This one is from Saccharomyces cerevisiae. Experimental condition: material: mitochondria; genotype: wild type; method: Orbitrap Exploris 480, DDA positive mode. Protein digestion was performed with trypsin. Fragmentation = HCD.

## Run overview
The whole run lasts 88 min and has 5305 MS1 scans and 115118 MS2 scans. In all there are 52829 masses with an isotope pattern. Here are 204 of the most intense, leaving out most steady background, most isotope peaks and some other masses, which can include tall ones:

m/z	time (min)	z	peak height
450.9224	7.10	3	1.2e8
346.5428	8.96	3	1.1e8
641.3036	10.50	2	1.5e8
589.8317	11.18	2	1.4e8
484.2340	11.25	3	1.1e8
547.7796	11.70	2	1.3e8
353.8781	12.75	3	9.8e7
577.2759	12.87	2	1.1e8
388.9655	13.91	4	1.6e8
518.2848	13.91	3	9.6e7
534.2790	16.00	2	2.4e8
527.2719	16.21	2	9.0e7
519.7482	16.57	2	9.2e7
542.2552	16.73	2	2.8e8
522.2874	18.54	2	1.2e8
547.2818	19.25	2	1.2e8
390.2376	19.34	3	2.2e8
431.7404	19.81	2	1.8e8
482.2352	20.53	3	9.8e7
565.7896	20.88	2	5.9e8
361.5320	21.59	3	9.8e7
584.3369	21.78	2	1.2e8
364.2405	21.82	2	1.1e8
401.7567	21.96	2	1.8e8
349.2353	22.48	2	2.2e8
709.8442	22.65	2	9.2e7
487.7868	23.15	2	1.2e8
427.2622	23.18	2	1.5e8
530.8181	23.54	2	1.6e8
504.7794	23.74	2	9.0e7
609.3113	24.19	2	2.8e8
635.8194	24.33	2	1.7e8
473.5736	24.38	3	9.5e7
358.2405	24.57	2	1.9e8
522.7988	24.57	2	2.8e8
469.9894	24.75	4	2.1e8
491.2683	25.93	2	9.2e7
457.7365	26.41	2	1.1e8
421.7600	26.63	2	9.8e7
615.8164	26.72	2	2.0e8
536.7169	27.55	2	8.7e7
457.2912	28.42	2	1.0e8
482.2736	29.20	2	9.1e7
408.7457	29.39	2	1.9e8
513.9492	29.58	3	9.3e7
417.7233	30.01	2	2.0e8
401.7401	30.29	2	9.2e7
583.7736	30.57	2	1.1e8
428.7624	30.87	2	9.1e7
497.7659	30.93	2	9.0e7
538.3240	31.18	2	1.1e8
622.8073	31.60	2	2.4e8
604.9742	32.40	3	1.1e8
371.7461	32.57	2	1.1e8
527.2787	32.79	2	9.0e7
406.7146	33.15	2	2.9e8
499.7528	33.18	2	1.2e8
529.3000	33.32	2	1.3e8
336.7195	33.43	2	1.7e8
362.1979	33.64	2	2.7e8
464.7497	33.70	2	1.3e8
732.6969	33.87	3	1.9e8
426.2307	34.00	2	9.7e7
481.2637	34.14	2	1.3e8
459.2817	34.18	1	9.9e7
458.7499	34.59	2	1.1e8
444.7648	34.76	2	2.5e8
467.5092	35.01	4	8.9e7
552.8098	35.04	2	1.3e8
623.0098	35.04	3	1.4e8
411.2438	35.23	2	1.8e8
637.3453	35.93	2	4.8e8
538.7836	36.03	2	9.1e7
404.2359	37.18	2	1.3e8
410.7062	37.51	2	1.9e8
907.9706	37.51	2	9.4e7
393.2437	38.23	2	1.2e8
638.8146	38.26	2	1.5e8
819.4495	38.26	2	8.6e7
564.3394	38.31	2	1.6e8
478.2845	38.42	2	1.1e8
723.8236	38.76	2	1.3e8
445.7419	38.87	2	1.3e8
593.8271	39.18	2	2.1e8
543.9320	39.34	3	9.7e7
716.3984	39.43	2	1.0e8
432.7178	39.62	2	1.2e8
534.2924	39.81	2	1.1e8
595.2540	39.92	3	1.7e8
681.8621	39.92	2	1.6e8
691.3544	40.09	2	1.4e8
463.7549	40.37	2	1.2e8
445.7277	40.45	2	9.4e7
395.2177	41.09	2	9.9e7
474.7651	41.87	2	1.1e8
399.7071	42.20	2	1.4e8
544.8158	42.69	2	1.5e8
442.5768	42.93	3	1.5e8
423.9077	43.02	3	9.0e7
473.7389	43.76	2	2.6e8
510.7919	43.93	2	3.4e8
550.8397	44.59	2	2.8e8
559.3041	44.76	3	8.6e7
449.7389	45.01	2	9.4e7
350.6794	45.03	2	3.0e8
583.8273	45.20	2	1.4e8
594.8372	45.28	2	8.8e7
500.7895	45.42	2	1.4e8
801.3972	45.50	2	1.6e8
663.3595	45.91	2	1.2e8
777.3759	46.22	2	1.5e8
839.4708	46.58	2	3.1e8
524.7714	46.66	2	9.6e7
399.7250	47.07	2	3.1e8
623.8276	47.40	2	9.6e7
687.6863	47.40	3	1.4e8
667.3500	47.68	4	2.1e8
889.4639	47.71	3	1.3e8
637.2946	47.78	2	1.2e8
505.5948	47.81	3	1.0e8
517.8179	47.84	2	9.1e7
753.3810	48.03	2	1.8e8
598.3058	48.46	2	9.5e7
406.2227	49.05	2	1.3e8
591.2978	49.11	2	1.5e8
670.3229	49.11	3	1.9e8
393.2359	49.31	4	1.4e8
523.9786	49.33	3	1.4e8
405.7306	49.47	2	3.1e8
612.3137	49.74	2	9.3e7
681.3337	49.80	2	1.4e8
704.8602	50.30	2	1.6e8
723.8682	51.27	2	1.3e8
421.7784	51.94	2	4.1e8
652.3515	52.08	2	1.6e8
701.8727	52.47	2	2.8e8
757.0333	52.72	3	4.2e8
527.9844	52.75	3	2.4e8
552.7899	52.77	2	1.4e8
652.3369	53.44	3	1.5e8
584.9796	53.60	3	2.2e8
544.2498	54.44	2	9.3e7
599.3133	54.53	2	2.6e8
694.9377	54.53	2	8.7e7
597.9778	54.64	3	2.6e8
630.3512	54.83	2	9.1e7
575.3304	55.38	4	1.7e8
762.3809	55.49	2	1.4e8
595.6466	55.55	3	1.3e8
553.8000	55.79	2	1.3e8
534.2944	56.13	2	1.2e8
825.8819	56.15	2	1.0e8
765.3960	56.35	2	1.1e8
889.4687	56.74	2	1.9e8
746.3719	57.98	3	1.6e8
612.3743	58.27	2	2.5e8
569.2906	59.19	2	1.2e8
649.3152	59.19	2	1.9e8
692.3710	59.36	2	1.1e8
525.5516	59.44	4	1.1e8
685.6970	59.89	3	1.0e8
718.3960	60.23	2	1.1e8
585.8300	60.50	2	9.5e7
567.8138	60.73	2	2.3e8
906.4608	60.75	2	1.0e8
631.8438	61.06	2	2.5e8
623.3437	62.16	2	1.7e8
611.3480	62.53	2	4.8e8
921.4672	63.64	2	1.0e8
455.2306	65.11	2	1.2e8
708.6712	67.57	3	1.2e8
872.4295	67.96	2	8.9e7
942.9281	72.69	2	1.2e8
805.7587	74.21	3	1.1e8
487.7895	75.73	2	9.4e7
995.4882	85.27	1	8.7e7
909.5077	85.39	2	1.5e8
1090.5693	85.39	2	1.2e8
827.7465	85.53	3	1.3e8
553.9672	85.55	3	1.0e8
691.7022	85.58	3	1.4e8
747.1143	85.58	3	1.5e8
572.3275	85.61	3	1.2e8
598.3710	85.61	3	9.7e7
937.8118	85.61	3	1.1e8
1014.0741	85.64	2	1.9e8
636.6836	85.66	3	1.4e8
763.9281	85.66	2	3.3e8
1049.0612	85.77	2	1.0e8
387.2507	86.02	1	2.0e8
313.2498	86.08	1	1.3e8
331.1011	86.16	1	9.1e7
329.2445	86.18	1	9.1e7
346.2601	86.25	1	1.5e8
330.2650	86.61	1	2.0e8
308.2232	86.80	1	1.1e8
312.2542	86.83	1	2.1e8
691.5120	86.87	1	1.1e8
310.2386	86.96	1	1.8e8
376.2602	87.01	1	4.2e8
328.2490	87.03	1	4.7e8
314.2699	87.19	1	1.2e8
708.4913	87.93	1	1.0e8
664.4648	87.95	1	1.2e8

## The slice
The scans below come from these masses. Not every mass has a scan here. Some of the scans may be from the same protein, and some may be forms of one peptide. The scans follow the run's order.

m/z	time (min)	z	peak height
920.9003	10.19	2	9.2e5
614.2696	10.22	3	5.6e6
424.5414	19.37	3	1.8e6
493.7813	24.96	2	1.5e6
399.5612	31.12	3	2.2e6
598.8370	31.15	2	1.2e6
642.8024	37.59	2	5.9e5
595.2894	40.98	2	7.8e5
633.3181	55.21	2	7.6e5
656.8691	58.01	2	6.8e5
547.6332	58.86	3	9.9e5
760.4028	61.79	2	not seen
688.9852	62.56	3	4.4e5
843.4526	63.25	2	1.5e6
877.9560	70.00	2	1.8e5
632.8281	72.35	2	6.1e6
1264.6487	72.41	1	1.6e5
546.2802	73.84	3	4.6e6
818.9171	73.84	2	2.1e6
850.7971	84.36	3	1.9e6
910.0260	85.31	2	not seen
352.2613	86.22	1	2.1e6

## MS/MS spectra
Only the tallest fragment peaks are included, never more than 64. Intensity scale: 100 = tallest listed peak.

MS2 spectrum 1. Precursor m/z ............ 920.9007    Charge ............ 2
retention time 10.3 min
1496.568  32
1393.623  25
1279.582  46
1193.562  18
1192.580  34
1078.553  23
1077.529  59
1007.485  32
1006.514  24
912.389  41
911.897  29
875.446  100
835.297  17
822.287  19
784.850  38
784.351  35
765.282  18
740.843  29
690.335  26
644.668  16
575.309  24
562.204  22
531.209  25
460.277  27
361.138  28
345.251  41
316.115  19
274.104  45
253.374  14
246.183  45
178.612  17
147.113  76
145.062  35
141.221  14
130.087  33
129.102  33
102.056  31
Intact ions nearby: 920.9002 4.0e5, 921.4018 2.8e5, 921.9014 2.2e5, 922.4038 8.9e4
Peaks accounted for: {"y1 +K": 147.113, "y2 +V": 246.183, "y3 +V": 345.251, "y4 +D": 460.277, "y5 +D": 575.309, "y6 +D": 690.335, "y8 +GK": 875.446, "y10 +AM": 1077.529, "y12 +SD": 1279.582, "y13 +N": 1393.623, "y14^2+ +S": 740.843, "y15^2+ +S": 784.351, "b2 +SG": 145.062, "b3 +E": 274.104, "b4 +S": 361.138, "b6 +SN": 562.204, "b9 +SDA": 835.297, "b15": 1496.568, "y1-H2O": 129.102, "y1-NH3": 130.087, "precursor-H2O^2+": 911.897, "precursor-NH3^2+": 912.389, "Imm-E": 102.056, "y15^2+ 13C": 784.850}
Sequence: SGESSNSDAMGKDDDVVK
Est. probability: 99%
Not ruled out: -
Protein: Uncharacterized protein YOR020W-A (YOR020W-A, Q3E824)

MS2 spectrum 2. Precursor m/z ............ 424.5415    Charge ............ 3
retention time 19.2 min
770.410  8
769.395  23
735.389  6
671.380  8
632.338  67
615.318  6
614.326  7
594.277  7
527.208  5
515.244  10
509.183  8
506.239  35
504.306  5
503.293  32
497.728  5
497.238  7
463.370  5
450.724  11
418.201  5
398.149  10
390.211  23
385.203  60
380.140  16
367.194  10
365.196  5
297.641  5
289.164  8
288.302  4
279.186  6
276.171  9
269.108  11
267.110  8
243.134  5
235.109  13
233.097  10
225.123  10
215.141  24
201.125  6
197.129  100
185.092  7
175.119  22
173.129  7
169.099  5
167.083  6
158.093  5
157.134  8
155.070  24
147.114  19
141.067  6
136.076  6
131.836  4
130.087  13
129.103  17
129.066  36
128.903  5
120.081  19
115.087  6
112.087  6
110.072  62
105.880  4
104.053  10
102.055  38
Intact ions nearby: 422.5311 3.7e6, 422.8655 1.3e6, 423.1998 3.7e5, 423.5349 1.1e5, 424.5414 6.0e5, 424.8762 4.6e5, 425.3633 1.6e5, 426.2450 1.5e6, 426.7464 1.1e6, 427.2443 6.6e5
Peaks accounted for: {"y1 +R": 175.119, "y2 +T": 276.171, "y3 +N": 390.211, "y4 +I": 503.293, "y5 +E": 632.338, "y6 +H": 769.395, "y6^2+": 385.203, "y7^2+ +M": 450.724, "y8^2+ +E": 515.244, "b2 +EI": 243.134, "y1-NH3": 158.093, "y5-H2O": 614.326, "y5-NH3": 615.318, "y8-H2O^2+": 506.239, "b2-H2O": 225.123, "a1": 102.055, "a2": 215.141, "internal HE": 267.110, "internal MH": 269.108, "internal EMH-H2O": 380.140, "internal EMH": 398.149, "Imm-M": 104.053, "Imm-H": 110.072, "Imm-R-NH3": 112.087}
Sequence: EIEMHEINTR
Est. probability: 99%
Not ruled out: -
Protein: Pentamidine resistance factor, mitochondrial (PNT1, P38969)

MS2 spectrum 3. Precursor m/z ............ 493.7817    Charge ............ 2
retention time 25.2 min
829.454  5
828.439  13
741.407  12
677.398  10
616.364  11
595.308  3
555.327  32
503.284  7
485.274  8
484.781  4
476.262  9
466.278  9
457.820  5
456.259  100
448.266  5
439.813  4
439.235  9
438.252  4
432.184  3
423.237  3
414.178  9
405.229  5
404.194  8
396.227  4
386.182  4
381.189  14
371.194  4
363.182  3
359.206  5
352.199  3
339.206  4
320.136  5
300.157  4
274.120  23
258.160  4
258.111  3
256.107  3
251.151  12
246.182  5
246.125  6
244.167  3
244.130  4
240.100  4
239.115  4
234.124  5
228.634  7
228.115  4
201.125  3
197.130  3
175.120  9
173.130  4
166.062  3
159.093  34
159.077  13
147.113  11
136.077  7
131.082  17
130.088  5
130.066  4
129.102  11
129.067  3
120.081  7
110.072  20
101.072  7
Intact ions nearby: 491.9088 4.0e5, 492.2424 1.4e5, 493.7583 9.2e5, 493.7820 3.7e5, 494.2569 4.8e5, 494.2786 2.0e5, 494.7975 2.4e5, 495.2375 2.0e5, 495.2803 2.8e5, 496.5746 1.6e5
Peaks accounted for: {"y1 +K": 147.113, "y2 +V": 246.182, "y4 +EQ": 503.284, "y5 +L": 616.364, "b2 +QE": 258.111, "b3 +I": 371.194, "y1-H2O": 129.102, "y1-NH3": 130.088, "y4-H2O": 485.274, "b2-H2O": 240.100, "b5-H2O": 595.308, "a1": 101.072, "precursor-H2O^2+": 484.781}
Sequence: QEILEQVK
Est. probability: 90%
Not ruled out: -
Protein: Pentamidine resistance factor, mitochondrial (PNT1, P38969)
Probably co-isolated: SASWVPPSR, charge 2, m/z 493.76; its peaks: b2 159.077, y1 175.120, y3 359.206, y4 456.259, y5 555.327, y6 741.407, y7 828.439

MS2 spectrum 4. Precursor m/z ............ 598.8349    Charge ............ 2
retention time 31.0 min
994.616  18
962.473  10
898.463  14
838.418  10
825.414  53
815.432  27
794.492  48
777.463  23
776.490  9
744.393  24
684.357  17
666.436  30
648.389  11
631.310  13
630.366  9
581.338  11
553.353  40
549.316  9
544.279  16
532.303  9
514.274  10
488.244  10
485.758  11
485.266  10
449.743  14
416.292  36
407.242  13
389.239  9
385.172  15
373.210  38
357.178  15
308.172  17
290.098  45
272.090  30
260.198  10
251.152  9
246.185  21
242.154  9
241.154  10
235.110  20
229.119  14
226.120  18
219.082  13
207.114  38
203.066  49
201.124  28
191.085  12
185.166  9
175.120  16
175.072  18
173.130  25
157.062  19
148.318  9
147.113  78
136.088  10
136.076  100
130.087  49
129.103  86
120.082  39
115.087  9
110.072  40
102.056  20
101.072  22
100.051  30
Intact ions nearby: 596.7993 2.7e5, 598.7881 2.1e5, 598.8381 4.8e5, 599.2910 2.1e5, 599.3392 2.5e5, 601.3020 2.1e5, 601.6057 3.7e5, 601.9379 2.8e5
Peaks accounted for: {"y1 +K": 147.113, "y2 +V": 246.185, "y4 +GL": 416.292, "y5 +H": 553.353, "y6 +L": 666.436, "y7 +Q": 794.492, "y9 +SI": 994.616, "b2 +SD": 203.066, "b3 +S": 290.098, "b8": 838.418, "y1-H2O": 129.103, "y1-NH3": 130.087, "y7-NH3": 777.463, "y7-NH3^2+": 389.239, "b3-H2O": 272.090, "b4-H2O": 385.172, "a2": 175.072, "internal HGLV": 407.242, "Imm-Q": 101.072, "Imm-H": 110.072}
Sequence: SDSIQLHGLVK
Est. probability: 90%
Not ruled out: -
Protein: Pentamidine resistance factor, mitochondrial (PNT1, P38969)

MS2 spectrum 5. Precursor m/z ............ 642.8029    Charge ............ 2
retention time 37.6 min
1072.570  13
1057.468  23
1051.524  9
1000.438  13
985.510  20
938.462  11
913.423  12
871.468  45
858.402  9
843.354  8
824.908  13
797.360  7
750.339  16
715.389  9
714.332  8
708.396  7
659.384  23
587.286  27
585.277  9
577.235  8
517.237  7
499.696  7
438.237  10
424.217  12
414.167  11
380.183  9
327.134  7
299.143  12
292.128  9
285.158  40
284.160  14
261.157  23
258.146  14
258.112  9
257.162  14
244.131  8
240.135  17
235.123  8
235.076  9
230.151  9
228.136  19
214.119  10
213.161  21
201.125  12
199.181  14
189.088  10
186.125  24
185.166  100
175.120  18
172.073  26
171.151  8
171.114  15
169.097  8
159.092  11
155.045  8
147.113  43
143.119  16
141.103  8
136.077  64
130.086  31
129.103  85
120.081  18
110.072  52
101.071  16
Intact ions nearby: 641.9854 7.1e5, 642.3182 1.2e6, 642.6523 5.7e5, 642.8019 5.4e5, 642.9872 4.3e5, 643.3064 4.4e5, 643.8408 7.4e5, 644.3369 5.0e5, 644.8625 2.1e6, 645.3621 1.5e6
Peaks accounted for: {"y1 +K": 147.113, "y2 +N": 261.157, "y3 +Y": 424.217, "y4 +Y": 587.286, "y5 +Y": 750.339, "y6 +Y": 913.423, "y7 +S": 1000.438, "y8 +G": 1057.468, "b3 +GGL": 228.136, "b4 +G": 285.158, "y1-H2O": 129.103, "y1-NH3": 130.086, "y2-NH3": 244.131, "b6-H2O": 517.237, "a4": 257.162, "internal LGS-H2O": 240.135, "internal LGS": 258.146, "internal SYY": 414.167, "internal SYYY": 577.235, "Imm-Y": 136.077}
Sequence: GGLGSYYYYNK
Est. probability: 99%
Not ruled out: -
Protein: TMEM14 protein homolog YJR085C (YJR085C, P47131)

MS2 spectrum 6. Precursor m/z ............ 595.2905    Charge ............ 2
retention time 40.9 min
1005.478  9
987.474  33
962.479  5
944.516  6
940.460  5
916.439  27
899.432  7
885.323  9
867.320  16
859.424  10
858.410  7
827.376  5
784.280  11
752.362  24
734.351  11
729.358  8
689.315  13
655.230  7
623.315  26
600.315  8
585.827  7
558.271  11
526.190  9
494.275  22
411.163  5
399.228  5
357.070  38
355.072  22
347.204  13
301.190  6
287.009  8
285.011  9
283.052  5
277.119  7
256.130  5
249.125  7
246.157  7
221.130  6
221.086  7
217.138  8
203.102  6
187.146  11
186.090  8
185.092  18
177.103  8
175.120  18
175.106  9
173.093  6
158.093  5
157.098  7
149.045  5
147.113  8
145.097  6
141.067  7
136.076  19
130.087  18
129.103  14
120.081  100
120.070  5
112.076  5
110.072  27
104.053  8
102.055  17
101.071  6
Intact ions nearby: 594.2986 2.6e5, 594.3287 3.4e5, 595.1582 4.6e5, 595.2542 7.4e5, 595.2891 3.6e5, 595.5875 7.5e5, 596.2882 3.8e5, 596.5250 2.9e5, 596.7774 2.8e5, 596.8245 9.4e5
Peaks accounted for: {"y1 +R": 175.120, "y4 +GYY": 558.271, "y5 +M": 689.315, "y7 +GL": 859.424, "y8 +G": 916.439, "y9 +A": 987.474, "b2 +TT": 203.102, "y1-NH3": 158.093, "b2-H2O": 185.092, "b3-H2O": 256.130, "a2": 175.106, "internal AGG": 186.090, "Imm-M": 104.053, "Imm-Y": 136.076}
Sequence: TTAGGLMGYYR
Est. probability: 99%
Not ruled out: -
Protein: TMEM14 protein homolog YJR085C (YJR085C, P47131)

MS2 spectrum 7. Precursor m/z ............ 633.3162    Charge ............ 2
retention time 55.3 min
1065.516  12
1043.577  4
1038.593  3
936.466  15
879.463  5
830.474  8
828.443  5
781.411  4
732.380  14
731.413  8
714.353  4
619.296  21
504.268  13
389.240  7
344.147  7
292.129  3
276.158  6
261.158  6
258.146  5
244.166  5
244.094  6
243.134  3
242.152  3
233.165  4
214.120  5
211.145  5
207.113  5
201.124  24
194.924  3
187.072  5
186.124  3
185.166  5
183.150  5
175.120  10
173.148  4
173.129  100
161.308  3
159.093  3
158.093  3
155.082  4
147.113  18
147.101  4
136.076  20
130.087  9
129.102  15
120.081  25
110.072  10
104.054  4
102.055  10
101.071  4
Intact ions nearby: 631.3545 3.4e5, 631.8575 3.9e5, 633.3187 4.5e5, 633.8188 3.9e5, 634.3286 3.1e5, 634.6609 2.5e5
Peaks accounted for: {"y1 +K": 147.113, "y2 +E": 276.158, "y3 +L": 389.240, "y4 +D": 504.268, "y5 +N(deam)": 619.296, "y6 +L": 732.380, "y8 +GF": 936.466, "y9 +E": 1065.516, "b2 +SI": 201.124, "y1-H2O": 129.102, "y1-NH3": 130.087, "y2-H2O": 258.146, "a2": 173.129, "internal EG": 187.072, "internal IE": 243.134, "internal LN(deam)D": 344.147, "Imm-E": 102.055, "Imm-F": 120.081}
Sequence: SIEGFLN(deam)DLEK
Est. probability: 99%
Not ruled out: -
Protein: Uncharacterized protein YOR020W-A (YOR020W-A, Q3E824)

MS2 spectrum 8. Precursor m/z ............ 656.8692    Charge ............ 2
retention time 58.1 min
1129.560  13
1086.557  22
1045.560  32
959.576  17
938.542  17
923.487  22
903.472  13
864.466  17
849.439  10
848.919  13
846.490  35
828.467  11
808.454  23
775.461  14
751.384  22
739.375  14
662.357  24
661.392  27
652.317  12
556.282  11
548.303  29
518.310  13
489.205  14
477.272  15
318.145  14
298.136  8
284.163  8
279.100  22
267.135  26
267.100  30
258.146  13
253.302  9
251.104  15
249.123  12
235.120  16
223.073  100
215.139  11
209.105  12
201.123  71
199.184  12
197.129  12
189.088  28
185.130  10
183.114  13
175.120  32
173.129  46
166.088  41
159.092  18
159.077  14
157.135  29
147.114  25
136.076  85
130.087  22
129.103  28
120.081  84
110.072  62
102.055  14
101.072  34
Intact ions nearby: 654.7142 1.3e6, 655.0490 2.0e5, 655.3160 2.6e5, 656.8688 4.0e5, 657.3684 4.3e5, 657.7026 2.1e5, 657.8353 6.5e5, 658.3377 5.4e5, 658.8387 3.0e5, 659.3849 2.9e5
Peaks accounted for: {"y1 +F": 166.088, "y2 +T": 267.135, "b2 +TV": 201.123, "b6": 662.357, "b7 +L": 775.461, "b8 +A": 846.490, "b9 +I": 959.576, "y2-H2O": 249.123, "y10-NH3^2+": 548.303, "b2-H2O": 183.114, "b8-H2O": 828.467, "a2": 173.129, "internal PHVLA": 518.310, "Imm-Q": 101.072, "Imm-H": 110.072, "Imm-F": 120.081}
Sequence: TVQPHVLAISTF
Est. probability: 99%
Not ruled out: -
Protein: Uncharacterized protein YOR020W-A (YOR020W-A, Q3E824)

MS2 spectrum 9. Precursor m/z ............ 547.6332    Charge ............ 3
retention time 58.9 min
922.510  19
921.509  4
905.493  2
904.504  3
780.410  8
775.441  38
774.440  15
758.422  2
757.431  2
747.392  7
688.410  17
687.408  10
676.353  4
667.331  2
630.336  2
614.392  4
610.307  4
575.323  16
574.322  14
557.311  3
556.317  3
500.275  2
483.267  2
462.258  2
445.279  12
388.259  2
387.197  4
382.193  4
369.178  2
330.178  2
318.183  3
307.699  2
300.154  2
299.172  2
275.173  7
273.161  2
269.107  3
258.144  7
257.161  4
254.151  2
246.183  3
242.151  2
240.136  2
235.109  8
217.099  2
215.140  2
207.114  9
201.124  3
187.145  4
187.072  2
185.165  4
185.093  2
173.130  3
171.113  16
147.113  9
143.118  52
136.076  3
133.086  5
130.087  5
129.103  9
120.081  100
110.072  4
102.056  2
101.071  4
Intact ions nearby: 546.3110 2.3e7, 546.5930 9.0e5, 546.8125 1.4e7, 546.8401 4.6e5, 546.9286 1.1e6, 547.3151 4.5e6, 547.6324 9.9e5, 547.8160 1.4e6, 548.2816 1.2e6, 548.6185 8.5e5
Peaks accounted for: none
Sequence: unassigned
Several fragments fit a peptide of similar m/z: GLFSIEGLQK, charge 2, m/z 546.31; its peaks: y1 147.113, b2 171.113, y2 275.173, b3 318.183, y4 445.279, y5 574.322, y6 687.408, y7 774.440, y8 921.509

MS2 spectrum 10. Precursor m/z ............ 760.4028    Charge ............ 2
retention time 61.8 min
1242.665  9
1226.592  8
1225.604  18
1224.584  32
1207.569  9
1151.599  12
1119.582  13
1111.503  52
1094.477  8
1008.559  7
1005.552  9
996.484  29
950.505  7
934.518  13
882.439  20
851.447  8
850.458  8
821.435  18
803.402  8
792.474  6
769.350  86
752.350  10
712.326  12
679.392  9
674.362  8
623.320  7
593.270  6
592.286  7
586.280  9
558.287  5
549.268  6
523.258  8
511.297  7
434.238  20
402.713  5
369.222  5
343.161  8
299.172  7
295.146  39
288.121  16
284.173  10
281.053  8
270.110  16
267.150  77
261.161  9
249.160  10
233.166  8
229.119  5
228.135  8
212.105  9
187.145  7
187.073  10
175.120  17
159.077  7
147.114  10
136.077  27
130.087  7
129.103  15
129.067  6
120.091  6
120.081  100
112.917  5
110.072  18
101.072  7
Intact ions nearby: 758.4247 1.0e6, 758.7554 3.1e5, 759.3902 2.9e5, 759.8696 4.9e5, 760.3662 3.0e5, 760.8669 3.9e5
Peaks accounted for: {"y1 +K": 147.114, "y2 +H": 284.173, "y4 +NI": 511.297, "y5 +Y": 674.362, "y6 +F": 821.435, "y7 +L": 934.518, "y8 +A": 1005.552, "y9 +N": 1119.582, "b2 +DA": 187.073, "b3 +T": 288.121, "b6 +LNA": 586.280, "y1-H2O": 129.103, "y1-NH3": 130.087, "y2-NH3": 267.150, "y6-NH3^2+": 402.713, "b3-H2O": 270.110, "a2": 159.077, "a6": 558.287, "internal LNA": 299.172, "Imm-H": 110.072, "Imm-F": 120.081, "Imm-Y": 136.077}
Sequence: DATLNALFYNIHK
Est. probability: 99%
Not ruled out: -
Protein: CCA tRNA nucleotidyltransferase, mitochondrial (CCA1, P21269)

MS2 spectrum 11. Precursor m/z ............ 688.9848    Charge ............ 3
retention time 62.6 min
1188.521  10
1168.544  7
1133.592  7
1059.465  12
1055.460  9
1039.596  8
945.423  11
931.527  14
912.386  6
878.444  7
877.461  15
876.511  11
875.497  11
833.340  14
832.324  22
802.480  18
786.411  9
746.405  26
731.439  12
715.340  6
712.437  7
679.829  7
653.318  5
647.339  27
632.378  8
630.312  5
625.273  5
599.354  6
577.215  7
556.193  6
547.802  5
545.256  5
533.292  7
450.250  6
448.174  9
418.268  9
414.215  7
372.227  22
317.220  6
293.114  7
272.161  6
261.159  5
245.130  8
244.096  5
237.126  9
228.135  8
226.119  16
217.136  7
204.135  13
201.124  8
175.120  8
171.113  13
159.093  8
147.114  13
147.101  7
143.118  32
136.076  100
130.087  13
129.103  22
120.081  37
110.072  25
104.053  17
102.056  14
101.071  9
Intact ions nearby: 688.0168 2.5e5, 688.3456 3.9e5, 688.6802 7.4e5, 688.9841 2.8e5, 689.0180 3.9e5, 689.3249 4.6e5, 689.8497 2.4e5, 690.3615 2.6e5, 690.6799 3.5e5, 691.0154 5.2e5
Peaks accounted for: {"y1 +K": 147.114, "y2 +G": 204.135, "y3 +L": 317.220, "y4 +T": 418.268, "y5 +D": 533.292, "y6 +N": 647.339, "y7 +V": 746.405, "y8 +M": 877.461, "b3 +LYH": 414.215, "b4 +M": 545.256, "b7 +GDD": 832.324, "b8 +L": 945.423, "b9 +N": 1059.465, "b10 +E": 1188.521, "y1-H2O": 129.103, "y1-NH3": 130.087, "y4-NH3^2+": 201.124, "y6-NH3": 630.312, "internal LG-CO": 143.118, "internal LG": 171.113, "internal LN": 228.135, "internal NE": 244.096, "internal TLG": 272.161, "Imm-E": 102.056, "Imm-M": 104.053, "Imm-H": 110.072, "Imm-Y": 136.076}
Sequence: LYHMGDDLNEMVNDTLGK
Est. probability: 99%
Not ruled out: -
Protein: Pentamidine resistance factor, mitochondrial (PNT1, P38969)

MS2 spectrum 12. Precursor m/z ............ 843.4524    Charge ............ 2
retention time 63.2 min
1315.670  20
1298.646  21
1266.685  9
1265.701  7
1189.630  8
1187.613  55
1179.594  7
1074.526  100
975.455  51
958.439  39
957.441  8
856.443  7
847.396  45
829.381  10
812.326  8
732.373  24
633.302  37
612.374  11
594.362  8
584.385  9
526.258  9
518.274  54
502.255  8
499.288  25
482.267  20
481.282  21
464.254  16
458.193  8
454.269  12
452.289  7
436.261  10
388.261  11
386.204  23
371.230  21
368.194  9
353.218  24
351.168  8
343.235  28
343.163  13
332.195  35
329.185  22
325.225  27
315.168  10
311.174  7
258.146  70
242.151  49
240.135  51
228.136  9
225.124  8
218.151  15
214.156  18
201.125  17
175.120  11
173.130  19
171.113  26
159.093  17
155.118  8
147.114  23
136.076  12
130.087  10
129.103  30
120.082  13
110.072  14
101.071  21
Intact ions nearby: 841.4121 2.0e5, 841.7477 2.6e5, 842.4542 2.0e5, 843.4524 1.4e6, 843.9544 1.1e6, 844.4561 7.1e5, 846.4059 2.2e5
Peaks accounted for: {"y1 +K": 147.114, "y2 +A": 218.151, "y3 +N": 332.195, "y4 +W": 518.274, "y5 +D": 633.302, "y6 +V": 732.373, "y7 +D": 847.396, "y8 +Q": 975.455, "y9 +V": 1074.526, "y10 +I": 1187.613, "y11 +Q": 1315.670, "b2 +LG": 171.113, "b3 +S": 258.146, "b4 +L": 371.230, "b5 +Q": 499.288, "b6 +I": 612.374, "y1-H2O": 129.103, "y1-NH3": 130.087, "y2-NH3": 201.125, "y3-NH3": 315.168, "y7-H2O": 829.381, "y8-H2O": 957.441, "y8-NH3": 958.439, "y11-NH3": 1298.646, "b3-H2O": 240.135, "b4-H2O": 353.218, "b5-H2O": 481.282, "b5-NH3": 482.267, "b6-H2O": 594.362, "a4": 343.235, "internal LQ-CO": 214.156, "internal VQ": 228.136, "internal LQ": 242.151, "internal SLQ-H2O": 311.174, "internal SLQ": 329.185, "internal VQD": 343.163, "internal GSLQ": 386.204, "internal QDVD": 458.193, "Imm-Q": 101.071, "Imm-W": 159.093}
Sequence: LGSLQIVQDVDWNAK
Est. probability: 99%
Not ruled out: -
Protein: Pentamidine resistance factor, mitochondrial (PNT1, P38969)

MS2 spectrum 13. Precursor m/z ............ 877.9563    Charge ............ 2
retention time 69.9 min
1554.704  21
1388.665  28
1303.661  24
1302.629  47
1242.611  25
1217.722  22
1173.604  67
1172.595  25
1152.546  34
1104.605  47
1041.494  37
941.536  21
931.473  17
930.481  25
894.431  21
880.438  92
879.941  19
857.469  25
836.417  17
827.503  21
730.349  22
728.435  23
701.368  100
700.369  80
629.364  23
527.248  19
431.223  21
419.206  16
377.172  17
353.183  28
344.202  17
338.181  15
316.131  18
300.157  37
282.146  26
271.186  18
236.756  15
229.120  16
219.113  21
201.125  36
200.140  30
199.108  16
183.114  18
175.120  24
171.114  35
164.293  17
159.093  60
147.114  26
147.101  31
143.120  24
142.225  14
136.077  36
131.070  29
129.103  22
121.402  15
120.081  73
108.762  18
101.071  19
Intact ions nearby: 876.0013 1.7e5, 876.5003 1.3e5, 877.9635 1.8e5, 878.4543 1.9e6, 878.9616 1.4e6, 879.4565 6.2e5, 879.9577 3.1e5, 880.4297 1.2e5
Peaks accounted for: none
Sequence: unknown

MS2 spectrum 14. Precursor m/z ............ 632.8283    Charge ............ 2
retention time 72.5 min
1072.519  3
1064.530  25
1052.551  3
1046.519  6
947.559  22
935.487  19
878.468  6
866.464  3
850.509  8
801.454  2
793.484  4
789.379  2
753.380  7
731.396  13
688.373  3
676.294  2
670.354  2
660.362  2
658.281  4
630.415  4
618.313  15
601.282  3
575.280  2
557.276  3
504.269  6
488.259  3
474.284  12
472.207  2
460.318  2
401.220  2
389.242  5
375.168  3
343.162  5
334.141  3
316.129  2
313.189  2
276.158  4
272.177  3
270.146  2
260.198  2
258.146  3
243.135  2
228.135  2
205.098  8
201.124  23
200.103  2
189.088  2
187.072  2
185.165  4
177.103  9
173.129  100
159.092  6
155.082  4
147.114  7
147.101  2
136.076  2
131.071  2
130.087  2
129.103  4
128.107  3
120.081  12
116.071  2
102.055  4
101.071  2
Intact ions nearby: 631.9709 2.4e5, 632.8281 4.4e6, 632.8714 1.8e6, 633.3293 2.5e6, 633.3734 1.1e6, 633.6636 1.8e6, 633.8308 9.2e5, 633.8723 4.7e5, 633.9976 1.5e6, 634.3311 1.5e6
Against scan 7, this peptide measures about 0.98 Da lighter. Recurring here: that scan's b2, y1, y2, y3 and y4. Shifted by that mass: scan 7's y5 to 618.313, y6 to 731.396, y8 to 935.487, y9 to 1064.530.
Peaks accounted for: {"y1 +K": 147.114, "y2 +E": 276.158, "y3 +L": 389.242, "y4 +D": 504.269, "y5 +N": 618.313, "y6 +L": 731.396, "y7 +F": 878.468, "y8 +G": 935.487, "y9 +E": 1064.530, "b2 +SI": 201.124, "y1-H2O": 129.103, "y1-NH3": 130.087, "y2-H2O": 258.146, "y5-NH3": 601.282, "y9-H2O": 1046.519, "a2": 173.129, "internal EG": 187.072, "internal LN": 228.135, "internal IE": 243.135, "internal EGF-H2O": 316.129, "internal EGF": 334.141, "internal LND": 343.162, "internal NDLE": 472.207, "Imm-E": 102.055, "Imm-F": 120.081}
Sequence: SIEGFLNDLEK
Est. probability: 99%
Not ruled out: -
Protein: Uncharacterized protein YOR020W-A (YOR020W-A, Q3E824)
Probably co-isolated: GFIPGYGISLLK, charge 2, m/z 632.87; its peaks: b2 205.098, y2 260.198, y4 460.318, y7 793.484, y8 850.509, y9 947.559

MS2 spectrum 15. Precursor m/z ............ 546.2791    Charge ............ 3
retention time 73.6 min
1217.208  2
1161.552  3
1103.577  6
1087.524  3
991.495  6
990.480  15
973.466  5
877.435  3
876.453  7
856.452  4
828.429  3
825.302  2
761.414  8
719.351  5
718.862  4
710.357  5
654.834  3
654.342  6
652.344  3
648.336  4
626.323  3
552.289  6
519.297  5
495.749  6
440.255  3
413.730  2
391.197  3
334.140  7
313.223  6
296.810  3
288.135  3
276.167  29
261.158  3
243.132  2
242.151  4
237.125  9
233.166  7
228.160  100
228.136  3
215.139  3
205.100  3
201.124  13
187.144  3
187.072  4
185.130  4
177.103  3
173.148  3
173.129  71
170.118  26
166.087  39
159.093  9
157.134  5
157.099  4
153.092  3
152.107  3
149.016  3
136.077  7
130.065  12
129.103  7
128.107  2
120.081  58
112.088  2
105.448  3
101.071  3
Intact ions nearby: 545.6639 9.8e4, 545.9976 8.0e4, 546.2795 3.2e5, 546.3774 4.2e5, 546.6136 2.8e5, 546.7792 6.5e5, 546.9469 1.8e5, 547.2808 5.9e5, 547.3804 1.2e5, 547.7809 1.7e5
Compared with scan 14, the neutral mass is about 372.17 Da heavier. Recurring here: scan 14's b2. Shifted by that mass: that scan's y1 to 519.297 (y4 here), y2 to 648.336 (y5 here), y3 to 761.414 (y6 here), y4 to 876.453 (y7 here), y5 to 990.480 (y8 here).
Peaks accounted for: {"y2 +TR": 276.167, "y3 +D": 391.197, "y4 +K": 519.297, "y5 +E": 648.336, "y6 +L": 761.414, "y7 +D": 876.453, "y8 +N": 990.480, "y8^2+": 495.749, "y9 +L": 1103.577, "y9^2+": 552.289, "y11^2+ +GF": 654.342, "y12^2+ +E": 718.862, "b2 +SI": 201.124, "y8-NH3": 973.466, "y12-NH3^2+": 710.357, "a2": 173.129, "internal GF-CO": 177.103, "internal EG": 187.072, "internal GF": 205.100, "internal LN": 228.136, "internal EGF": 334.140, "Imm-R-NH3": 112.088, "Imm-F": 120.081}
Sequence: SIEGFLNDLEKDTR
Est. probability: 99%
Not ruled out: -
Protein: Uncharacterized protein YOR020W-A (YOR020W-A, Q3E824)

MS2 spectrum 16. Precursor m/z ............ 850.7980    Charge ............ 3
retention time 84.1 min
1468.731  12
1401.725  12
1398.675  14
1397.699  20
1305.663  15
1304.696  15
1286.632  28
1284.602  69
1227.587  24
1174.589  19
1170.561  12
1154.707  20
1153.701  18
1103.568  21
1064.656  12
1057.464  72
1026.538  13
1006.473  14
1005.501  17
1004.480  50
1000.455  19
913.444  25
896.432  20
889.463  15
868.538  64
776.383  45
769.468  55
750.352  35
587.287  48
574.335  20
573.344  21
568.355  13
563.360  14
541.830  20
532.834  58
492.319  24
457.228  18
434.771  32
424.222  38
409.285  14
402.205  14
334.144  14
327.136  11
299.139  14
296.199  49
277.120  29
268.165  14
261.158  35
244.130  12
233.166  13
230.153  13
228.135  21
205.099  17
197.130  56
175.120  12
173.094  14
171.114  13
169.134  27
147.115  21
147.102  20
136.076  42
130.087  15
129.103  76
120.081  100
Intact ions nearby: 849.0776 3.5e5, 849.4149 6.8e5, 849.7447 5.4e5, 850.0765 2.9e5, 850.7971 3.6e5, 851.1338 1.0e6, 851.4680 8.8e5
Relative to scan 5, the neutral mass is about 1265.78 Da heavier. The peaks in common include that scan's y1, y2, y3, y4, y5, y7 and y8.
Peaks accounted for: {"y1 +K": 147.115, "y2 +N": 261.158, "y3 +Y": 424.222, "y4 +Y": 587.287, "y5 +Y": 750.352, "y7 +SY": 1000.455, "y8 +G": 1057.464, "y9 +L": 1170.561, "y10 +G": 1227.587, "y11 +G": 1284.602, "y12 +L": 1397.699, "y13 +A": 1468.731, "b5": 573.344, "b7 +PV": 769.468, "b8 +V": 868.538, "b8^2+": 434.771, "b10^2+ +LT": 541.830, "b11 +A": 1153.701, "y1-H2O": 129.103, "y1-NH3": 130.087, "y2-NH3": 244.130, "y14-H2O^2+": 776.383, "b10-H2O": 1064.656, "b10-H2O^2+": 532.834, "b11-H2O^2+": 568.355, "internal PV-CO": 169.134, "internal LG": 171.114, "internal TA": 173.094, "internal PV": 197.130, "internal LGG": 228.135, "internal TK": 230.153, "internal VPV": 296.199, "internal YY-CO": 299.139, "internal YY": 327.136, "internal PVVL": 409.285, "internal PVPVV": 492.319, "Imm-F": 120.081, "Imm-Y": 136.076, "b11 13C": 1154.707}
Sequence: FTKPVPVVLTALGGLGSYYYYNK
Est. probability: 99%
Not ruled out: -
Protein: TMEM14 protein homolog YJR085C (YJR085C, P47131)

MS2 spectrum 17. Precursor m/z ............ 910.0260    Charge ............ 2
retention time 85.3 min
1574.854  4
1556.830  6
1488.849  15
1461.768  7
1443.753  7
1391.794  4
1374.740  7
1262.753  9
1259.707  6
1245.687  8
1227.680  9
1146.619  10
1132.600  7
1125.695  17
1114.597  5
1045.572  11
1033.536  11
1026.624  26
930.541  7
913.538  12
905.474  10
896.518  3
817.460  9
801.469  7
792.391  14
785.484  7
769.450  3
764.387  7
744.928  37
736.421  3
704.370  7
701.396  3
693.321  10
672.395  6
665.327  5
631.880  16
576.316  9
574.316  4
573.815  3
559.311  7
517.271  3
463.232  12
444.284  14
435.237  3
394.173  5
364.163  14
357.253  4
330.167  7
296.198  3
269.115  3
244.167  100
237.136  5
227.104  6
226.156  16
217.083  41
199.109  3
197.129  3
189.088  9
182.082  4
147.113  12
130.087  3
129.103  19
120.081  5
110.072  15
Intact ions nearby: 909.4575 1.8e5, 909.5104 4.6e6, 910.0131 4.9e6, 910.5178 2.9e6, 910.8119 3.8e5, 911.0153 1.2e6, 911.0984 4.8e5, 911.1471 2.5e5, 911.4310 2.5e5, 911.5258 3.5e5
Peaks accounted for: {"y1 +Y": 182.082, "y2 +S": 269.115, "b7": 769.450, "Imm-F": 120.081}
Sequence: FTKPVPVVLTALGGLGSY
Est. probability: 40%
Not ruled out: -
Protein: TMEM14 protein homolog YJR085C (YJR085C, P47131), if the peptide is right

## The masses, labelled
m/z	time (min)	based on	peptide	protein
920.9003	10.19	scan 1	SGESSNSDAMGKDDDVVK	YOR020W-A
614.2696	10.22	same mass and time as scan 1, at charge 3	SGESSNSDAMGKDDDVVK	YOR020W-A
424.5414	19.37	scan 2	EIEMHEINTR	PNT1
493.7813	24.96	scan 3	QEILEQVK	PNT1
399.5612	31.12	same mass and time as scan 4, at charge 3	SDSIQLHGLVK	PNT1
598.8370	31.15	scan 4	SDSIQLHGLVK	PNT1
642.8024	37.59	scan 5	GGLGSYYYYNK	YJR085C
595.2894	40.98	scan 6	TTAGGLMGYYR	YJR085C
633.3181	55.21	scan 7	SIEGFLN(deam)DLEK	YOR020W-A
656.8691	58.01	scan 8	TVQPHVLAISTF	YOR020W-A
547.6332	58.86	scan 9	not assigned	-
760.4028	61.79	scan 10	DATLNALFYNIHK	CCA1
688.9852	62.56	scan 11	LYHMGDDLNEMVNDTLGK	PNT1
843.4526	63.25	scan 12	LGSLQIVQDVDWNAK	PNT1
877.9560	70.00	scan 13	not assigned	-
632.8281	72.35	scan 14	SIEGFLNDLEK	YOR020W-A
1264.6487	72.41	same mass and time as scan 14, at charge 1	SIEGFLNDLEK	YOR020W-A
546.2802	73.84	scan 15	SIEGFLNDLEKDTR	YOR020W-A
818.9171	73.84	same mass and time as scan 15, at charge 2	SIEGFLNDLEKDTR	YOR020W-A
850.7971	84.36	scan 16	FTKPVPVVLTALGGLGSYYYYNK	YJR085C
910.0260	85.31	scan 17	FTKPVPVVLTALGGLGSY (only a guess)	YJR085C, if the peptide is right
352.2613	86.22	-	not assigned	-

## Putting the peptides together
- Scans 1, 7, 8, 14 and 15: 4 peptides of Uncharacterized protein YOR020W-A (YOR020W-A, Q3E824). These scans cover residues 11-22 and 53-84 of its 90 residues.
- Scans 2, 3, 4, 11 and 12: 5 peptides of Pentamidine resistance factor, mitochondrial (PNT1, P38969). These scans cover residues 19-29, 42-56, 84-91, 151-160 and 354-371 of its 423 residues.
- Scans 5, 6 and 16: 3 peptides of TMEM14 protein homolog YJR085C (YJR085C, P47131). These scans cover residues 12-22 and 77-99 of its 105 residues. Scan 17 may belong here too.